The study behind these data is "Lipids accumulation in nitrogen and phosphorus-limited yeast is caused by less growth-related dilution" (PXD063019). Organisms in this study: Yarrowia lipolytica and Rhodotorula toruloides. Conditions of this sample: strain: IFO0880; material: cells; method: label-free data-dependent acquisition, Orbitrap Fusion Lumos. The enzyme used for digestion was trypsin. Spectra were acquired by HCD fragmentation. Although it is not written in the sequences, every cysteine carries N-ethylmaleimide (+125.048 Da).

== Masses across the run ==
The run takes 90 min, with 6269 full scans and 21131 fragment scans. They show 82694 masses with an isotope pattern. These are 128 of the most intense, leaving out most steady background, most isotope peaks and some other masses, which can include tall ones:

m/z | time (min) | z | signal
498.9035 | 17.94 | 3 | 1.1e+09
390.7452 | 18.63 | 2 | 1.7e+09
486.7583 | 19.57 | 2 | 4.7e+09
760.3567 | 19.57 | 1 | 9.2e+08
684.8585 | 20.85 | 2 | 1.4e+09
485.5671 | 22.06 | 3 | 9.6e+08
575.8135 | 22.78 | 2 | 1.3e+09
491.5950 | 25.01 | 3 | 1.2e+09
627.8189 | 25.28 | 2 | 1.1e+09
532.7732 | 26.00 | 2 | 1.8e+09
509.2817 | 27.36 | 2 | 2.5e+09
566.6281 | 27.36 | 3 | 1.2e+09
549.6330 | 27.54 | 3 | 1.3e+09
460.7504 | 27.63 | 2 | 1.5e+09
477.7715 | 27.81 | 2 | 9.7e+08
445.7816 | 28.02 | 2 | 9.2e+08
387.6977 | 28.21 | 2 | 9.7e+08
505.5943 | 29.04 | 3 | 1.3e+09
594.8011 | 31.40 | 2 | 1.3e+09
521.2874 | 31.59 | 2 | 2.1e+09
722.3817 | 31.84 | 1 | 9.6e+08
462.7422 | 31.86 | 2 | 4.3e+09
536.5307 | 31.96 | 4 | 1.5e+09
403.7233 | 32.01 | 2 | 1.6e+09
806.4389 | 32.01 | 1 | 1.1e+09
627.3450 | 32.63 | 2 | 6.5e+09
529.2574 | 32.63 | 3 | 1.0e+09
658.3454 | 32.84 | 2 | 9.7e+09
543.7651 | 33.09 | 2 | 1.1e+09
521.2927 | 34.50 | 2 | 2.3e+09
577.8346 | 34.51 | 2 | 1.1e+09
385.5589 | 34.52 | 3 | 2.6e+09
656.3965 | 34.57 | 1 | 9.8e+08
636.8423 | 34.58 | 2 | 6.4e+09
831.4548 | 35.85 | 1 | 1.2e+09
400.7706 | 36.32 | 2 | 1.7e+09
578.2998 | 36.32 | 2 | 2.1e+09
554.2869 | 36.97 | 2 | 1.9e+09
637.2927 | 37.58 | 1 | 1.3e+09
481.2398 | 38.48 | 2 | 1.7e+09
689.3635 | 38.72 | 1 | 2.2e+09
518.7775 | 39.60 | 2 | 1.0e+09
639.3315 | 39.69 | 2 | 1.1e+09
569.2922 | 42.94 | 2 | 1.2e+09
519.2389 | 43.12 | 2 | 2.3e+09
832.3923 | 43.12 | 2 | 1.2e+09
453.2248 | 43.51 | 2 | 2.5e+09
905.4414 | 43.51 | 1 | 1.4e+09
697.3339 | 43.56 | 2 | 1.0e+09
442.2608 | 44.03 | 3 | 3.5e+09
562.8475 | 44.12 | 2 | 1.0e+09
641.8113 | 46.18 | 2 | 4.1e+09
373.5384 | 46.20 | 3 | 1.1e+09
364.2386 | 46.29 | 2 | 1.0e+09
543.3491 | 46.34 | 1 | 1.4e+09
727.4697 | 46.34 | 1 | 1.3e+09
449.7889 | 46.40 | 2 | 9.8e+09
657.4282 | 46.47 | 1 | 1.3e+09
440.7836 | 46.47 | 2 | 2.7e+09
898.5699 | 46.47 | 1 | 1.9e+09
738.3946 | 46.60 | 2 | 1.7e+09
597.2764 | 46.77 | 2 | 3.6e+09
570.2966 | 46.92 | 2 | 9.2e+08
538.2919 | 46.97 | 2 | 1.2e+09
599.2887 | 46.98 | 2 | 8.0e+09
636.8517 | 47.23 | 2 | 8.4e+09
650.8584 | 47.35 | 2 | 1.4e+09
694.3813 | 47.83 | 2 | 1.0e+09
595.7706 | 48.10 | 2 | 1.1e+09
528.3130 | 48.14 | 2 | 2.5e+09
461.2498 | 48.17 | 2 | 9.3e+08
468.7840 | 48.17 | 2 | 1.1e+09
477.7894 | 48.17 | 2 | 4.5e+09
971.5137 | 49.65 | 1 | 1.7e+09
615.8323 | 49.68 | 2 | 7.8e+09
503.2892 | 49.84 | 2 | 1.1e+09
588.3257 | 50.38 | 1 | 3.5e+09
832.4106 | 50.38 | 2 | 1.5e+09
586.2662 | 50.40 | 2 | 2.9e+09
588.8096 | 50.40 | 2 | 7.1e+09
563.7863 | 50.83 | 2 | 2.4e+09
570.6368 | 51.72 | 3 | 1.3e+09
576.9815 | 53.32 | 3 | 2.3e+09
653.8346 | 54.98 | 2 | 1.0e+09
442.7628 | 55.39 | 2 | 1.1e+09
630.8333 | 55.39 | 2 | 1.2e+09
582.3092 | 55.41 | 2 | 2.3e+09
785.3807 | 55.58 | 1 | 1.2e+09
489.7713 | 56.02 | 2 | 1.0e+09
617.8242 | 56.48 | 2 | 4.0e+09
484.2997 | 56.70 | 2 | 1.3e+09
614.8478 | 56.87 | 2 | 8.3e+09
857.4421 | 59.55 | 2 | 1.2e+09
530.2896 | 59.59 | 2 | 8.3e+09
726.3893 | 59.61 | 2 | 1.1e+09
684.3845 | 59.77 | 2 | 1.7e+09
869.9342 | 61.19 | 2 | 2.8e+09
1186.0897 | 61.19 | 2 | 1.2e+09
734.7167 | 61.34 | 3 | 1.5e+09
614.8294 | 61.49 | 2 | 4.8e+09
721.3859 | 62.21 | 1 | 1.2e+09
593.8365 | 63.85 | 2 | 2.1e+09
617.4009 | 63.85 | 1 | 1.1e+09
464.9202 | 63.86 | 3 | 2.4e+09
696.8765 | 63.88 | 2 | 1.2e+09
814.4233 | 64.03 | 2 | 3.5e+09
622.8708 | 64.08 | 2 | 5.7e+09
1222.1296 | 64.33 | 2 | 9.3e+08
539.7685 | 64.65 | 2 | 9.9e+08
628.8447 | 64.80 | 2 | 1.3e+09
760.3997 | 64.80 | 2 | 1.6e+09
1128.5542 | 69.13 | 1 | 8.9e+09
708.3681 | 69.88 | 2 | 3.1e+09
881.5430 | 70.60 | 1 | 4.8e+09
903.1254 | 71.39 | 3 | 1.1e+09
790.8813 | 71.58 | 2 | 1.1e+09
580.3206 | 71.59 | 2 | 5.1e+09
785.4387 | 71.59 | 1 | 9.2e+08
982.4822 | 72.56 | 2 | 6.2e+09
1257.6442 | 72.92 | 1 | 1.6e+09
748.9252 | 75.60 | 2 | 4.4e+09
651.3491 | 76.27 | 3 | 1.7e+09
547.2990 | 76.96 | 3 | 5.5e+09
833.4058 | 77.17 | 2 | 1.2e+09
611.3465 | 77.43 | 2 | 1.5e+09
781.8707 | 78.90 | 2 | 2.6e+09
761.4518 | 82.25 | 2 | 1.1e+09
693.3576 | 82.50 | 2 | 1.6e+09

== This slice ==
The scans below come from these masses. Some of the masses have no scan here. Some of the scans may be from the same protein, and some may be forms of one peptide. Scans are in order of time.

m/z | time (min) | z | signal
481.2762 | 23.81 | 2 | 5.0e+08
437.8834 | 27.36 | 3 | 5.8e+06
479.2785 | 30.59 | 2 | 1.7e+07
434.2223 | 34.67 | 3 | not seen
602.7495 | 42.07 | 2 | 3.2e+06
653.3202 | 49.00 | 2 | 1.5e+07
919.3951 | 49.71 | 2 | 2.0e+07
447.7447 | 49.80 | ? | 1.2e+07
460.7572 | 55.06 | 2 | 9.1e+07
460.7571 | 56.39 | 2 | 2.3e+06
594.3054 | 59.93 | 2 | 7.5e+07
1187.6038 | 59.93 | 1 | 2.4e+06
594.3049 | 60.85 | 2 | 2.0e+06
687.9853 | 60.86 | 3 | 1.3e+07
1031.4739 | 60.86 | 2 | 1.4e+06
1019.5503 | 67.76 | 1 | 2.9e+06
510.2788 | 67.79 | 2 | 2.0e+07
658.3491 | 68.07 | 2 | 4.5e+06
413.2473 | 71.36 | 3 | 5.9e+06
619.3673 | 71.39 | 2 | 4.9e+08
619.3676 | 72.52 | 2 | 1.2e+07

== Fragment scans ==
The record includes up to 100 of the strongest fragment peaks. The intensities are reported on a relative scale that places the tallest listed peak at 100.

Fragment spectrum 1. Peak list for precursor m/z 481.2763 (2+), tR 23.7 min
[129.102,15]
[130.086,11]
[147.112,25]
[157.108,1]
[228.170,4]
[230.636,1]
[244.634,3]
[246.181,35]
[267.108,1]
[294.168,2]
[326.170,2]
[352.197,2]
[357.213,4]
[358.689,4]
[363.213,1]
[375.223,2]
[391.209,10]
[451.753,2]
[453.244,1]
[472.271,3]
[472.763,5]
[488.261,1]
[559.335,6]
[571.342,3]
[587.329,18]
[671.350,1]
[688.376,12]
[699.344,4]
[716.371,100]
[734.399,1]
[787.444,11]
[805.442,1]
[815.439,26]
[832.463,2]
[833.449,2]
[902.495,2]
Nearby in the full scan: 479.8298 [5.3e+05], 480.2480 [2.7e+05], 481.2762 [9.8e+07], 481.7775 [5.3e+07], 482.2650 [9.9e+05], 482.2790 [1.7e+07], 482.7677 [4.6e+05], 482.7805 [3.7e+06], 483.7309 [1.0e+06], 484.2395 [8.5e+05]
Annotation: 129.102 y1-H2O, 130.086 y1-NH3, 147.112 y1, 228.170 y2-H2O, 244.634 b4++, 246.181 y2, 294.168 b5++, 326.170 int PVE, 357.213 y3-H2O, 358.689 b6++, 363.213 a3, 375.223 y3, 391.209 b3, 472.271 precursor-H2O++, 472.763 precursor-NH3++, 488.261 b4, 559.335 a5, 571.342 y5, 587.329 b5, 688.376 a6, 699.344 b6-NH3, 716.371 b6, 787.444 a7, 805.442 y7, 815.439 b7
Best candidate: RAYPVEVK - firm
Protein: Tyrosine--tRNA ligase (FGENESH: predicted gene_9.331, A0A0K3CHC7)

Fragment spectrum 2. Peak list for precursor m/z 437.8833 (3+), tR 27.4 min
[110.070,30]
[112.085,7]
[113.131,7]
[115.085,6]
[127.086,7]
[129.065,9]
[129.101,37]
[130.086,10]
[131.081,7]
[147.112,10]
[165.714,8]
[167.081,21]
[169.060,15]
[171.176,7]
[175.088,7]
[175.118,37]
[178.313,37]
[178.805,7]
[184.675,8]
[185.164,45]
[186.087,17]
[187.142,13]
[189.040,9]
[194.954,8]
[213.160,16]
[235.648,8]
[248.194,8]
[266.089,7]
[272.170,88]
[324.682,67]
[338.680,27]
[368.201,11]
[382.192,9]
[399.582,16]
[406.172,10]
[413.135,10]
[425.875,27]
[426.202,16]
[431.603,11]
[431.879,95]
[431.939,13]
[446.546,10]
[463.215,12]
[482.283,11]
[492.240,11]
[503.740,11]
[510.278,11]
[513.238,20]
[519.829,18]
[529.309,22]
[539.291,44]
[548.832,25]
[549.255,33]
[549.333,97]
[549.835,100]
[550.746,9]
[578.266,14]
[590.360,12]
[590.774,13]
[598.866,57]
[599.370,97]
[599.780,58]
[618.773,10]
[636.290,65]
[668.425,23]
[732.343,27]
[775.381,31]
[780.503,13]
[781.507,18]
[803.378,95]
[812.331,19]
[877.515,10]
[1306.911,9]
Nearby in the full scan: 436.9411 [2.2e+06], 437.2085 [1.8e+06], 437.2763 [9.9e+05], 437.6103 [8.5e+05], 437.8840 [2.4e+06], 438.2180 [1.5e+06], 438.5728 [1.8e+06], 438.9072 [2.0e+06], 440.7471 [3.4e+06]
Annotation: 110.070 immonium H, 112.085 immonium R-NH3, 175.118 y1, 338.680 b6++, 382.192 b7++, 431.879 precursor-H2O+++, 492.240 y3, 503.740 b9++, 539.291 b5, 549.255 y4, 590.774 y10-H2O++, 599.780 y10++, 636.290 y5, 803.378 b8-NH3
Best candidate: IGRPDHSGWMR - firm
Protein: Putative phospholipid binding protein (FGENESH: predicted gene_8.412, A0A0K3CNE2)

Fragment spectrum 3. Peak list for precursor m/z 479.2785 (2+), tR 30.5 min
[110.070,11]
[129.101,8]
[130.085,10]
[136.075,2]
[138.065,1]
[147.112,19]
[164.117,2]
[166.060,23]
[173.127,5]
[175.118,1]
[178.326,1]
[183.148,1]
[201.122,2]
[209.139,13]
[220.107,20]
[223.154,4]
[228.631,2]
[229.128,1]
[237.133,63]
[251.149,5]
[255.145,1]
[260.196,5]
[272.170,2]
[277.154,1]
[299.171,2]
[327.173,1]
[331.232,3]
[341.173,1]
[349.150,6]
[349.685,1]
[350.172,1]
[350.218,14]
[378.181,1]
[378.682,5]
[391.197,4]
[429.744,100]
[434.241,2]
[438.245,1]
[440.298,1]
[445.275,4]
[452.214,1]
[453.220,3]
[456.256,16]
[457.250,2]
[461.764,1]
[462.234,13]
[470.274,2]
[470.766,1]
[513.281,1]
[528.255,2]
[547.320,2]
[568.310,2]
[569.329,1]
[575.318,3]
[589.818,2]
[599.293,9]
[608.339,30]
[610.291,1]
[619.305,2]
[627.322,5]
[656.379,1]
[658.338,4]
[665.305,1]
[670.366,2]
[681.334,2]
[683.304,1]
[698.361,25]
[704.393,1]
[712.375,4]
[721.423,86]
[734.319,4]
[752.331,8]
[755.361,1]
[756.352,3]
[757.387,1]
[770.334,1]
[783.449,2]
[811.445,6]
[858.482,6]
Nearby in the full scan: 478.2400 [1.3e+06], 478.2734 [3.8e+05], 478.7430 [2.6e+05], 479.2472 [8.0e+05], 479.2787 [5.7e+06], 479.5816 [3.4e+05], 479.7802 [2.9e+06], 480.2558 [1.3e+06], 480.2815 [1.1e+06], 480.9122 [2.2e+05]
Annotation: 110.070 immonium H, 129.101 y1-H2O, 130.085 y1-NH3, 136.075 immonium Y, 147.112 y1, 209.139 a2, 223.154 int HI-CO, 237.133 b2, 251.149 int HI, 260.196 y2, 277.154 int IY, 299.171 int NAI, 331.232 y3, 341.173 b6-NH3++, 349.150 int YNA, 349.685 b6++, 350.218 b3, 391.197 int IYN, 429.744 y7++, 445.275 y4, 462.234 int IYNA, 470.274 precursor-H2O++, 470.766 precursor-NH3++, 513.281 b4, 528.255 int HIYN, 608.339 y5, 610.291 b5-NH3, 627.322 b5, 670.366 a6, 681.334 b6-NH3, 698.361 b6, 704.393 y6-NH3, 721.423 y6, 783.449 a7, 811.445 b7, 858.482 y7
Best candidate: VHIYNAIK - firm
Protein: Putative phospholipid binding protein (FGENESH: predicted gene_8.412, A0A0K3CNE2)

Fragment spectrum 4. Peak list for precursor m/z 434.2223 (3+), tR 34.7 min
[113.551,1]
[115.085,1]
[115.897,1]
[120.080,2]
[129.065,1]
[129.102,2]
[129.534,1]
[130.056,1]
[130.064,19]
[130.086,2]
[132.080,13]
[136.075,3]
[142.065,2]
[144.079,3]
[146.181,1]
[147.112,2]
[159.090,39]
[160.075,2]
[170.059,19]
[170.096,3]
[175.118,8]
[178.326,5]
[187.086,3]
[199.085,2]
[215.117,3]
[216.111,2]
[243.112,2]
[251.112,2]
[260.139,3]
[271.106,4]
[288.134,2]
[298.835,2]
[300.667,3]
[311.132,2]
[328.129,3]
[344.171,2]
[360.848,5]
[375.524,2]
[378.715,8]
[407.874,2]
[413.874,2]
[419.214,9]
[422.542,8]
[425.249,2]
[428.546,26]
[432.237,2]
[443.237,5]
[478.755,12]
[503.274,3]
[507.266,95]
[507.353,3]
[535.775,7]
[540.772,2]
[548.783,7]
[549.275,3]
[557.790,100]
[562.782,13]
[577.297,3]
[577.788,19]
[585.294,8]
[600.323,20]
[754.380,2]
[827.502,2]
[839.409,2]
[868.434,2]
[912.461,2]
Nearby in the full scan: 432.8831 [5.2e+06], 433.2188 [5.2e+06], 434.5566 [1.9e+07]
Annotation: 129.065 int GA, 159.090 immonium W, 175.118 y1, 260.139 a2, 288.134 b2, 300.667 y5++, 344.171 y2-NH3, 378.715 y6++, 428.546 precursor-NH3+++, 432.237 y3, 443.237 y7++, 478.755 y8++, 503.274 y4, 507.266 y9++, 548.783 y10-H2O++, 549.275 y10-NH3++, 557.790 y10++, 600.323 y5, 868.434 y7-NH3
Best candidate: WTGAERPAAWR - firm
Protein: RHTO0S11e04676g1_1 (RHTO0S_11e04676g, A0A061B8S2)

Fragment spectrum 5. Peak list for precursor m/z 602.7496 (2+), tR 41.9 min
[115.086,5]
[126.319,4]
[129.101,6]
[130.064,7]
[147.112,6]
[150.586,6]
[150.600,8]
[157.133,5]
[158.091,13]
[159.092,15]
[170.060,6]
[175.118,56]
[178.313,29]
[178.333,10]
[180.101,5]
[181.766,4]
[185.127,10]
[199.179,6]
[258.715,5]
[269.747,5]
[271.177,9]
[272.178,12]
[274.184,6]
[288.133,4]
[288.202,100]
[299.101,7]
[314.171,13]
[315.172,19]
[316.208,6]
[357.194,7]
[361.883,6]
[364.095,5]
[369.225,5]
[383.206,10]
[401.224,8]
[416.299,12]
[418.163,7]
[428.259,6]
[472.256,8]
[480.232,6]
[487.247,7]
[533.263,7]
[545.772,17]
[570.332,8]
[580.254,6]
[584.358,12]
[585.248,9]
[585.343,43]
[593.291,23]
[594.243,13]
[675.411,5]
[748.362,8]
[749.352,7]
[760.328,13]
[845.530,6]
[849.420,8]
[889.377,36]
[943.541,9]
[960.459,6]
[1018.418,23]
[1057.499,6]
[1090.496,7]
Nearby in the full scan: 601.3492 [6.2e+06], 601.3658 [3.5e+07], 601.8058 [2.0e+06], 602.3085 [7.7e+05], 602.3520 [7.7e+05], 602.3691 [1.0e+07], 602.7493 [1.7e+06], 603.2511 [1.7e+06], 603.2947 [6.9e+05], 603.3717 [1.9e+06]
Annotation: 158.091 y1-NH3, 159.092 immonium W, 175.118 y1, 274.184 y2, 288.133 a2, 594.243 precursor-NH3++, 760.328 y5, 889.377 y6, 1018.418 y7
Best candidate: WEECEEVR - good
Protein: Proteophosphoglycan ppg4 (FGENESH: predicted gene_9.208, A0A0K3CP82)

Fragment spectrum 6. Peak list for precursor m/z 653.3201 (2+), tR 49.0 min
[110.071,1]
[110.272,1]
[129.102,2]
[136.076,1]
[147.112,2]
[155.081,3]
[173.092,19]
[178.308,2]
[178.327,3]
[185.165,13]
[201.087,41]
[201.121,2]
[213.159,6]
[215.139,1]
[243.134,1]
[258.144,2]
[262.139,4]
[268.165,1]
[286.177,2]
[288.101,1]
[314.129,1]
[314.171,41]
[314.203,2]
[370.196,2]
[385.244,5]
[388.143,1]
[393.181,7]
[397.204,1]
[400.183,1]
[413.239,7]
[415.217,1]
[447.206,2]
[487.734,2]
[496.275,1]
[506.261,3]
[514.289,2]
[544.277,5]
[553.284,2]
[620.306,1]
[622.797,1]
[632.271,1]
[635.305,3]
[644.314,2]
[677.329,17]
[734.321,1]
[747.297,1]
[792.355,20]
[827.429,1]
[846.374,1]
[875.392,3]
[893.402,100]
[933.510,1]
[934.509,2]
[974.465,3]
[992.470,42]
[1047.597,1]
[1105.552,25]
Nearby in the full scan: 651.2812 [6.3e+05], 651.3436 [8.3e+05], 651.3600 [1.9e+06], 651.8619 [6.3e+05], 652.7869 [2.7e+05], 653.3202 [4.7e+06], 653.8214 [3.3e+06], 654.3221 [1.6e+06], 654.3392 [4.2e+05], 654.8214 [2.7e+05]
Annotation: 129.102 y1-H2O, 147.112 y1, 173.092 a2, 185.165 int LV-CO, 201.087 b2, 201.121 int VT, 213.159 int LV, 215.139 int EL-CO, 243.134 int EL, 262.139 y2, 286.177 a3, 314.171 b3, 385.244 a4, 388.143 int TDGN, 393.181 y3, 400.183 int DGNL, 413.239 b4, 447.206 y8++, 487.734 y9-H2O++, 496.275 b5-H2O, 506.261 y4, 514.289 b5, 544.277 y10-H2O++, 553.284 y10++, 620.306 y5, 644.314 precursor-H2O++, 677.329 y6, 792.355 y7, 875.392 y8-H2O, 893.402 y8, 974.465 y9-H2O, 992.470 y9, 1105.552 y10
Best candidate: AELVTDGNLMDK - firm
Protein: Putative phospholipid binding protein (FGENESH: predicted gene_8.412, A0A0K3CNE2)

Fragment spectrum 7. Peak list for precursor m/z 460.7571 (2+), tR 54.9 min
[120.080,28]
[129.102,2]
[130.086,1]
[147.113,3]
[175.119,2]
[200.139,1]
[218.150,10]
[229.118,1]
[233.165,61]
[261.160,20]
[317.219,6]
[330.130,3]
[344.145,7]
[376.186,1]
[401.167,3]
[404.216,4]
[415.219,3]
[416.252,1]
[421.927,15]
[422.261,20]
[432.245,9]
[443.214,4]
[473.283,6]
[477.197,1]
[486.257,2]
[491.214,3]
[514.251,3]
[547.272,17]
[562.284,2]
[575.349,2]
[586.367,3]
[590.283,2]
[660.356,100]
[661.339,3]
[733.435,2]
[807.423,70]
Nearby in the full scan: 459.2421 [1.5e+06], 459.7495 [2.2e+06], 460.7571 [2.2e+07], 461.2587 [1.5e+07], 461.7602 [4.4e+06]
Annotation: 120.080 immonium F, 129.102 y1-H2O, 130.086 y1-NH3, 147.113 y1, 200.139 y2-H2O, 218.150 y2, 229.118 int LD, 233.165 a2, 261.160 b2, 317.219 y3, 330.130 int DDV, 344.145 int LDD, 376.186 int FLD, 401.167 int DDVA, 404.216 y7++, 415.219 y4-NH3, 432.245 y4, 443.214 int LDDV, 491.214 int FLDD, 547.272 y5, 660.356 y6, 807.423 y7
Best candidate: IFLDDVAK - firm
Protein: Hsp90 chaperone protein kinase-targeting subunit (FGENESH: predicted gene_12.284, A0A0K3CMR0)

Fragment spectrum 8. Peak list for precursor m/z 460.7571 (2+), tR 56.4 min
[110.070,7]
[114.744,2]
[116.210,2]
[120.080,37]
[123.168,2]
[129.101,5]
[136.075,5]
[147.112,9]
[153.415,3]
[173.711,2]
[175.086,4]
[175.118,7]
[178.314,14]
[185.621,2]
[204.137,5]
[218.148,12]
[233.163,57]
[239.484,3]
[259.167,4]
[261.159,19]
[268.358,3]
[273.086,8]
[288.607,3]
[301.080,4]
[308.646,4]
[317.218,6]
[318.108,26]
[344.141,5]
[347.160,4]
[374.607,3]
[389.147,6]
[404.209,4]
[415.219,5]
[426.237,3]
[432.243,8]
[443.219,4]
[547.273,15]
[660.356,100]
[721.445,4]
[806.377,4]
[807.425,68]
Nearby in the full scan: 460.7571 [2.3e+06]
Same precursor as scan 7. The peaks in common include scan 7's y1, y2, y3, y4, y5, y6, y7 and y7++.
Annotation: 120.080 immonium F, 129.101 y1-H2O, 147.112 y1, 218.148 y2, 233.163 a2, 261.159 b2, 317.218 y3, 344.141 int LDD, 404.209 y7++, 415.219 y4-NH3, 432.243 y4, 547.273 y5, 660.356 y6, 807.425 y7
Best candidate: IFLDDVAK - firm
Protein: Hsp90 chaperone protein kinase-targeting subunit (FGENESH: predicted gene_12.284, A0A0K3CMR0)

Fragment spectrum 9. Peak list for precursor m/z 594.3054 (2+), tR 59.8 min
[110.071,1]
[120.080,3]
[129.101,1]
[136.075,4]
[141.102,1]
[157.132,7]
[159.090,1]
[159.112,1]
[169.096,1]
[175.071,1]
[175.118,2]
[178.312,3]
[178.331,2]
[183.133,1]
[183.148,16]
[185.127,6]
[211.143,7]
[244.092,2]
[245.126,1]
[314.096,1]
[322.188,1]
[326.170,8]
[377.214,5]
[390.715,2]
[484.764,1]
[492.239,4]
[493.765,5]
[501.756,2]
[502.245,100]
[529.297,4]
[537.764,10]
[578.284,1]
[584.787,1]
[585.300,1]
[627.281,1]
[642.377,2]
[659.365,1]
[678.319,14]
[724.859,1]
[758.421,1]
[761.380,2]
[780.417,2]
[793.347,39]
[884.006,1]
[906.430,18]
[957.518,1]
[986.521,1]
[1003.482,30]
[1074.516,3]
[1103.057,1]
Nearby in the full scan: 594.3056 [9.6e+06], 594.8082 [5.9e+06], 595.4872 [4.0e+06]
Annotation: 141.102 int AP-CO, 157.132 a2, 159.090 immonium W, 169.096 int AP, 175.118 y1, 183.148 int PL-CO, 185.127 b2, 211.143 int PL, 326.170 int PLD, 377.214 y3, 492.239 y4, 502.245 y8++, 537.764 y9++, 585.300 precursor-H2O++, 627.281 int PLDWD, 678.319 y5, 793.347 y6, 906.430 y7, 1003.482 y8, 1074.516 y9
Best candidate: IAPLDWDTTR - firm
Protein: Hsp90 chaperone protein kinase-targeting subunit (FGENESH: predicted gene_12.284, A0A0K3CMR0)

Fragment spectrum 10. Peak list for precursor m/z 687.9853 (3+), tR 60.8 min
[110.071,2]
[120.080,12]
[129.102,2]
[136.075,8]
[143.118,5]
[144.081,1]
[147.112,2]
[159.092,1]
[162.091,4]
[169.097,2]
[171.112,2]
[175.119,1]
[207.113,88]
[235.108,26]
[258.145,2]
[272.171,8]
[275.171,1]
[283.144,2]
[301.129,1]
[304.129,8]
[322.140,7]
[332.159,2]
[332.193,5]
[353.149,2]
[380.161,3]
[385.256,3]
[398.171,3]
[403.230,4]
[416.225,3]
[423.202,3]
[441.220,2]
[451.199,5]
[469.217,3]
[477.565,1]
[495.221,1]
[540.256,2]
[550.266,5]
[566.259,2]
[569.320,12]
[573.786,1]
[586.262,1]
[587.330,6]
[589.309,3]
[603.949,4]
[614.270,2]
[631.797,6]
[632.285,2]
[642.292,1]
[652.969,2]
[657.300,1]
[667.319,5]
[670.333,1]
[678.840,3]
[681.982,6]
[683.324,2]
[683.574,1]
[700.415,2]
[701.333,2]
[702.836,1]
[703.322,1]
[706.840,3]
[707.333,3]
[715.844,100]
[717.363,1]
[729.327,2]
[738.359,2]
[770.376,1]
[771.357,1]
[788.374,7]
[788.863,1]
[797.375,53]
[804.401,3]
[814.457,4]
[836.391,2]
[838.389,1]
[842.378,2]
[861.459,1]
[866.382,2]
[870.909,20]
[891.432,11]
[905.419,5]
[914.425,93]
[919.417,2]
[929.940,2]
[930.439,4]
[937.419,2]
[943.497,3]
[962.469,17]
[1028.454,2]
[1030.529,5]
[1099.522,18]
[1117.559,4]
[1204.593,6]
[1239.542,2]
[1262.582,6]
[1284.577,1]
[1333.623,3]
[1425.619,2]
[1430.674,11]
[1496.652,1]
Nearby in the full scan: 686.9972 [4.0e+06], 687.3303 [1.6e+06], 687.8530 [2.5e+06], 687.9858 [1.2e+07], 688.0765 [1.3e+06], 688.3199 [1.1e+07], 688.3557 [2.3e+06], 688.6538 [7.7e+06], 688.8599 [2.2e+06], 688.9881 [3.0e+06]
Annotation: 110.071 immonium H, 120.080 immonium F, 129.102 y1-H2O, 136.075 immonium Y, 147.112 y1, 159.092 immonium W, 169.097 int PA, 207.113 a2, 235.108 b2, 258.145 y2-NH3, 275.171 y2, 301.129 int YH, 304.129 b3-H2O, 322.140 b3, 332.159 int YPA, 332.193 y3, 380.161 int SFY-H2O, 398.171 int SFY, 403.230 y4, 451.199 b4-H2O, 469.217 int PAYH, 495.221 int SFYP, 540.256 int PAYHA, 550.266 y10++, 586.262 b10++, 589.309 y5, 631.797 y11++, 667.319 y12++, 681.982 precursor-H2O+++, 701.333 a6, 706.840 y13-H2O++, 707.333 y13-NH3++, 715.844 y13++, 717.363 y6, 729.327 b6, 788.374 y14-H2O++, 788.863 y14-NH3++, 797.375 y14++, 804.401 y7, 870.909 y15++, 891.432 y8, 905.419 y16-H2O++, 914.425 y16++, 962.469 y9, 1099.522 y10, 1262.582 y11, 1333.623 y12, 1430.674 y13
Best candidate: SFSFYPAYHASSQWAGQK - firm
Protein: RHTO0S11e04676g1_1 (RHTO0S_11e04676g, A0A061B8S2)

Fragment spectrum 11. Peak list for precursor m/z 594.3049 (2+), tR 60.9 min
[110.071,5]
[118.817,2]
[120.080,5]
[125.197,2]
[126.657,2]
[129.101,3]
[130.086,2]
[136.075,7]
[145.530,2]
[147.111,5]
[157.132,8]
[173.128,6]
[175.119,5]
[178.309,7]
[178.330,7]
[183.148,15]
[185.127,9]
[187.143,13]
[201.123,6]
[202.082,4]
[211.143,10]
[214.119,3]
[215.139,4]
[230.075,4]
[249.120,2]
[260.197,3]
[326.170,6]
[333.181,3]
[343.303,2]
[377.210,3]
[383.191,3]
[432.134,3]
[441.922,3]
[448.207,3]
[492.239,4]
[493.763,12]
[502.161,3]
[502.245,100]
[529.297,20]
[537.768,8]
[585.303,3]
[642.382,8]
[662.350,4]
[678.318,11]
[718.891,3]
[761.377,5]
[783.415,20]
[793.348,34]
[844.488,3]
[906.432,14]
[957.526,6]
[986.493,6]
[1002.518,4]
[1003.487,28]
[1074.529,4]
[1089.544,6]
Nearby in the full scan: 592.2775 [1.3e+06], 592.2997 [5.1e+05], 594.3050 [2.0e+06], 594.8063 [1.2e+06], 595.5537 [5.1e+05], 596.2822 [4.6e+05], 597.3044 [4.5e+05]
Same precursor as scan 9. The peaks in common include scan 9's y4, y5, y6, y7, y8, y8++, y9 and y9++.
Annotation: 157.132 a2, 175.119 y1, 183.148 int PL-CO, 185.127 b2, 211.143 int PL, 326.170 int PLD, 377.210 y3, 492.239 y4, 502.245 y8++, 537.768 y9++, 585.303 precursor-H2O++, 678.318 y5, 793.348 y6, 906.432 y7, 1003.487 y8, 1074.529 y9
Best candidate: IAPLDWDTTR - firm
Protein: Hsp90 chaperone protein kinase-targeting subunit (FGENESH: predicted gene_12.284, A0A0K3CMR0)

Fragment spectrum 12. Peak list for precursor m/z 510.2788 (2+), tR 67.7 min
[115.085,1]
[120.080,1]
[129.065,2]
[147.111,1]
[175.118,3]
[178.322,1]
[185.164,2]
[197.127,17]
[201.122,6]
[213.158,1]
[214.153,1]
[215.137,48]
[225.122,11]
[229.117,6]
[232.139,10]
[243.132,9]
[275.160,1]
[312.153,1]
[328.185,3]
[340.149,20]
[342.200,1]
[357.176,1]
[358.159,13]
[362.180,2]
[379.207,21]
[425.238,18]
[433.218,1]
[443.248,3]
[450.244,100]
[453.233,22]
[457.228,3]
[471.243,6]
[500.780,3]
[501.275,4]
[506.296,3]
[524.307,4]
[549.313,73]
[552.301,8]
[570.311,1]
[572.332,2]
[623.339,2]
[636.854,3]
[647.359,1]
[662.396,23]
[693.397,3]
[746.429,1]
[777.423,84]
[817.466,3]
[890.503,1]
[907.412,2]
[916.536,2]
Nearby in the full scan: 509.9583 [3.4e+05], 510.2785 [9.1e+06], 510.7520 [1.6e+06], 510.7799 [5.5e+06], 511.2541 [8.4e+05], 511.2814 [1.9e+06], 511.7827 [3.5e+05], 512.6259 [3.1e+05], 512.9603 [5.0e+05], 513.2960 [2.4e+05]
Annotation: 120.080 immonium F, 175.118 y1, 185.164 int LV-CO, 201.122 int ID-CO, 213.158 int LV, 215.137 a2, 225.122 b2-H2O, 229.117 int ID, 232.139 y2, 243.132 b2, 275.160 y5++, 328.185 int DLV, 340.149 b3-H2O, 342.200 int IDL, 358.159 b3, 362.180 y3-NH3, 379.207 y3, 433.218 y4-NH3, 443.248 a4, 450.244 y4, 453.233 b4-H2O, 471.243 b4, 501.275 precursor-H2O++, 549.313 y5, 552.301 b5-H2O, 570.311 b5, 623.339 b6-H2O, 662.396 y6, 777.423 y7, 890.503 y8
Best candidate: EIDLVAFGR - firm
Protein: Putative phospholipid binding protein (FGENESH: predicted gene_8.412, A0A0K3CNE2)

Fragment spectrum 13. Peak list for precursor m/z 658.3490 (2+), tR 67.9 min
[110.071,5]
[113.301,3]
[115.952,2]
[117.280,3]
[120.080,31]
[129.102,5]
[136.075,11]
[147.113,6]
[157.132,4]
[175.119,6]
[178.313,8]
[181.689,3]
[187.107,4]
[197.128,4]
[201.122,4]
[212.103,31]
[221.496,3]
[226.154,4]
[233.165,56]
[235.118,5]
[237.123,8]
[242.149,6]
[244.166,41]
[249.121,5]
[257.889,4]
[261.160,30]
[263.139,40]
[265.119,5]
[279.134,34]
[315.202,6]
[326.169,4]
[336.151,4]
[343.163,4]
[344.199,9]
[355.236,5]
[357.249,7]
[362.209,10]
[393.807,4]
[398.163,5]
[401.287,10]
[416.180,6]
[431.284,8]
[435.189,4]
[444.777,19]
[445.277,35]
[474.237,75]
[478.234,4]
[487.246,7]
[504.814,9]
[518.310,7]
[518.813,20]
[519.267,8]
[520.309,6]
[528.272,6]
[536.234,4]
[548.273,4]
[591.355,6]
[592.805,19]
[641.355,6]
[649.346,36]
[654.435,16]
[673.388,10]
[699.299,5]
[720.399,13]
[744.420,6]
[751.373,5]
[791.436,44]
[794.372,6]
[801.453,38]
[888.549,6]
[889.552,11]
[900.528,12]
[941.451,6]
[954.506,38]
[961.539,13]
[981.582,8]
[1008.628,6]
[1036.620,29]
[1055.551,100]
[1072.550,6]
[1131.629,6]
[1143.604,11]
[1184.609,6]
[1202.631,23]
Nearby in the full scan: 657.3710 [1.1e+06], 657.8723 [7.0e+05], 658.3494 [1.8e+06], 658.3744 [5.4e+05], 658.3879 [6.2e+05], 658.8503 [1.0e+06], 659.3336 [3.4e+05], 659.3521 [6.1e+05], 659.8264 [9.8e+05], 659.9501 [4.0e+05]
Annotation: 120.080 immonium F, 129.102 y1-H2O, 136.075 immonium Y, 147.113 y1, 233.165 a2, 237.123 int TY-CO, 244.166 y2, 261.160 b2, 265.119 int TY, 344.199 b3-H2O, 357.249 y3, 362.209 b3, 435.189 int YAEA, 519.267 y9-H2O++, 520.309 y4, 528.272 y9++, 591.355 y5, 592.805 y10-H2O++, 649.346 precursor-H2O++, 720.399 y6, 791.436 y7, 941.451 b8-H2O, 954.506 y8, 1055.551 y9, 1072.550 b9, 1184.609 y10-H2O, 1202.631 y10
Best candidate: IFTYAEAYLPK - firm
Protein: Tyrosine--tRNA ligase (FGENESH: predicted gene_9.331, A0A0K3CHC7)

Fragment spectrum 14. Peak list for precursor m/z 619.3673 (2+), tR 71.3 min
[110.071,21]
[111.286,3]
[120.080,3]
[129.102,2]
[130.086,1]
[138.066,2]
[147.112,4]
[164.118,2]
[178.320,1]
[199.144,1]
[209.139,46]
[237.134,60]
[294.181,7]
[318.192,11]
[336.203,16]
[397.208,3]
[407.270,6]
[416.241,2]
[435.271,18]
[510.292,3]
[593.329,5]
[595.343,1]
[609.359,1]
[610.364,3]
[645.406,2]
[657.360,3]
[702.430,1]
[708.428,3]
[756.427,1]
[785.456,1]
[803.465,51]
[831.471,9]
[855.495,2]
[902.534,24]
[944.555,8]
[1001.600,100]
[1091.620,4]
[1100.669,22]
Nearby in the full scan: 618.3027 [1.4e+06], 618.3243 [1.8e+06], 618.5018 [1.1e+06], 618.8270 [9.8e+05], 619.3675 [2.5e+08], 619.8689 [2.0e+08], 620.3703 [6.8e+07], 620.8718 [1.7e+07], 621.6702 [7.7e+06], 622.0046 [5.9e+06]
Annotation: 110.071 immonium H, 120.080 immonium F, 129.102 y1-H2O, 130.086 y1-NH3, 147.112 y1, 199.144 int VV, 209.139 a2, 237.134 b2, 294.181 y2, 318.192 b3-H2O, 336.203 b3, 397.208 int PIGE, 416.241 b8++, 435.271 b4, 510.292 int PIGEL, 593.329 y5, 610.364 precursor-H2O++, 645.406 b6, 657.360 int PIGELF, 702.430 b7, 785.456 y7-H2O, 803.465 y7, 831.471 b8, 902.534 y8, 944.555 b9, 1001.600 y9, 1091.620 b10, 1100.669 y10
Best candidate: HVVVPIGELFK - firm
Protein: Tyrosine--tRNA ligase (FGENESH: predicted gene_9.331, A0A0K3CHC7)

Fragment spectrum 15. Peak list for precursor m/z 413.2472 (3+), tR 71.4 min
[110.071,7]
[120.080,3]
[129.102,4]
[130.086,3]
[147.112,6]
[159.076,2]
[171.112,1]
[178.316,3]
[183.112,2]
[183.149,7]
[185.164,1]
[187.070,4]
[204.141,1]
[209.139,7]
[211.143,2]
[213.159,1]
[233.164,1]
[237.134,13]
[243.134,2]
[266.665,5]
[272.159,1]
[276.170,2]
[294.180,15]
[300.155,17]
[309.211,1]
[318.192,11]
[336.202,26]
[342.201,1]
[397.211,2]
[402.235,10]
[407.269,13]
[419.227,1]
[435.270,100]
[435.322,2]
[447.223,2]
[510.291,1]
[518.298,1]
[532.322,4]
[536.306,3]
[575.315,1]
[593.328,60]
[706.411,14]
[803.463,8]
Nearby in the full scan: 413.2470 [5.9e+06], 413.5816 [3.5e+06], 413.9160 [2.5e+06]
The same neutral mass as scan 14, in a different charge state and at about the same time. Recurring here: that scan's b2, b3, b4, y1, y2, y5 and y7.
Annotation: 110.071 immonium H, 120.080 immonium F, 129.102 y1-H2O, 130.086 y1-NH3, 147.112 y1, 159.076 int GE-CO, 171.112 int IG, 183.149 int PI-CO, 187.070 int GE, 209.139 a2, 211.143 int PI, 237.134 b2, 243.134 int EL, 266.665 b5++, 276.170 y2-H2O, 294.180 y2, 300.155 int IGE, 318.192 b3-H2O, 336.202 b3, 402.235 y7++, 435.270 b4, 447.223 int GELF, 510.291 int PIGEL, 518.298 y4-H2O, 532.322 b5, 536.306 y4, 575.315 y5-H2O, 593.328 y5, 706.411 y6, 803.463 y7
Best candidate: HVVVPIGELFK - firm
Protein: Tyrosine--tRNA ligase (FGENESH: predicted gene_9.331, A0A0K3CHC7)

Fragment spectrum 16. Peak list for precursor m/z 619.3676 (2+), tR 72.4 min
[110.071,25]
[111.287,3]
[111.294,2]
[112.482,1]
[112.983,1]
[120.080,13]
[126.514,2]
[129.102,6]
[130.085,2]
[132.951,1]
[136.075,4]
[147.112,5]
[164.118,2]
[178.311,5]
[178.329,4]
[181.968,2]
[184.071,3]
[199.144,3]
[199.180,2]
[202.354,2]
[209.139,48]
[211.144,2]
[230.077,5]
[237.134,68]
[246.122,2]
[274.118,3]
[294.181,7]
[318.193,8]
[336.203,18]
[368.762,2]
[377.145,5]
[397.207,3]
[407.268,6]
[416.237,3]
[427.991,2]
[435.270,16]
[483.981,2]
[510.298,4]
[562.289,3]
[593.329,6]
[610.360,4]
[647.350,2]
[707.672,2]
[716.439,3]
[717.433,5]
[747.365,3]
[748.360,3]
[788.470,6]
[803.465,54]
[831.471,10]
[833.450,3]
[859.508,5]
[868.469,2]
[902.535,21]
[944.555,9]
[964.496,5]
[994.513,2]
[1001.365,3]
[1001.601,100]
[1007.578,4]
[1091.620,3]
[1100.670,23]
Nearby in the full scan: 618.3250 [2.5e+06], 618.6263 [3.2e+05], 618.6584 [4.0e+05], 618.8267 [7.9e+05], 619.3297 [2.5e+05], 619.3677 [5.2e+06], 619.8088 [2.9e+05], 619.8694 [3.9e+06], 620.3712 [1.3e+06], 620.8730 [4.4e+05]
The same precursor as scan 14. The peaks in common include that scan's b10, y1, y2, y5, y7, y8, y9 and y10.
Annotation: 110.071 immonium H, 120.080 immonium F, 129.102 y1-H2O, 130.085 y1-NH3, 147.112 y1, 199.144 int VV, 209.139 a2, 211.144 int PI, 237.134 b2, 294.181 y2, 318.193 b3-H2O, 336.203 b3, 397.207 int PIGE, 407.268 y3, 416.237 b8++, 435.270 b4, 593.329 y5, 610.360 precursor-H2O++, 803.465 y7, 831.471 b8, 902.535 y8, 944.555 b9, 1001.601 y9, 1091.620 b10, 1100.670 y10
Best candidate: HVVVPIGELFK - firm
Protein: Tyrosine--tRNA ligase (FGENESH: predicted gene_9.331, A0A0K3CHC7)

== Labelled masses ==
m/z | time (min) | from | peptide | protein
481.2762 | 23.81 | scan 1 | RAYPVEVK | Tyrosine--tRNA ligase (A0A0K3CHC7)
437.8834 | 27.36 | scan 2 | IGRPDHSGWMR | Putative phospholipid binding protein (A0A0K3CNE2)
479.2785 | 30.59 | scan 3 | VHIYNAIK | Putative phospholipid binding protein (A0A0K3CNE2)
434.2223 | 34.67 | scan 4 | WTGAERPAAWR | RHTO0S11e04676g1_1 (A0A061B8S2)
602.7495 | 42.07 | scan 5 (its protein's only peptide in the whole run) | WEECEEVR | Proteophosphoglycan ppg4 (A0A0K3CP82) (rests on one peptide)
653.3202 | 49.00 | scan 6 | AELVTDGNLMDK | Putative phospholipid binding protein (A0A0K3CNE2)
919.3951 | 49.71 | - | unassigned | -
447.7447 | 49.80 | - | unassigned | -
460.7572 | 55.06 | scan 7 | IFLDDVAK | Hsp90 chaperone protein kinase-targeting subunit (A0A0K3CMR0)
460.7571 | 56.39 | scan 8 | IFLDDVAK | Hsp90 chaperone protein kinase-targeting subunit (A0A0K3CMR0)
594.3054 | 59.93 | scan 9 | IAPLDWDTTR | Hsp90 chaperone protein kinase-targeting subunit (A0A0K3CMR0)
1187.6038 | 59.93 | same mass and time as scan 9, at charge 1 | IAPLDWDTTR | Hsp90 chaperone protein kinase-targeting subunit (A0A0K3CMR0)
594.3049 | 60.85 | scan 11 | IAPLDWDTTR | Hsp90 chaperone protein kinase-targeting subunit (A0A0K3CMR0)
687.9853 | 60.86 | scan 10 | SFSFYPAYHASSQWAGQK | RHTO0S11e04676g1_1 (A0A061B8S2)
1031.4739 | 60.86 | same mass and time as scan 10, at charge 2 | SFSFYPAYHASSQWAGQK | RHTO0S11e04676g1_1 (A0A061B8S2)
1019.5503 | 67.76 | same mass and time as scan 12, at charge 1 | EIDLVAFGR | Putative phospholipid binding protein (A0A0K3CNE2)
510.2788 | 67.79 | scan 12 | EIDLVAFGR | Putative phospholipid binding protein (A0A0K3CNE2)
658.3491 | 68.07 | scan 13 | IFTYAEAYLPK | Tyrosine--tRNA ligase (A0A0K3CHC7)
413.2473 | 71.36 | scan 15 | HVVVPIGELFK | Tyrosine--tRNA ligase (A0A0K3CHC7)
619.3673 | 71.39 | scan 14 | HVVVPIGELFK | Tyrosine--tRNA ligase (A0A0K3CHC7)
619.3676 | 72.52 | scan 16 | HVVVPIGELFK | Tyrosine--tRNA ligase (A0A0K3CHC7)

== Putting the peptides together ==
- Scans 1, 13, 14, 15 and 16: 3 peptides of Tyrosine--tRNA ligase (FGENESH: predicted gene_9.331, A0A0K3CHC7). These scans cover residues 205-215, 280-290 and 377-384 of its 433 residues.
- Scans 2, 3, 6 and 12: 4 peptides of Putative phospholipid binding protein (FGENESH: predicted gene_8.412, A0A0K3CNE2). These scans cover residues 650-658, 660-667 and 976-998 of its 1354 residues.
- Scans 4 and 10: 2 peptides of RHTO0S11e04676g1_1 (RHTO0S_11e04676g, A0A061B8S2). These scans cover residues 86-103 and 523-533 of its 539 residues.
- Scans 7, 8, 9 and 11: 2 peptides of Hsp90 chaperone protein kinase-targeting subunit (FGENESH: predicted gene_12.284, A0A0K3CMR0). These scans cover residues 259-268 and 343-350 of its 523 residues.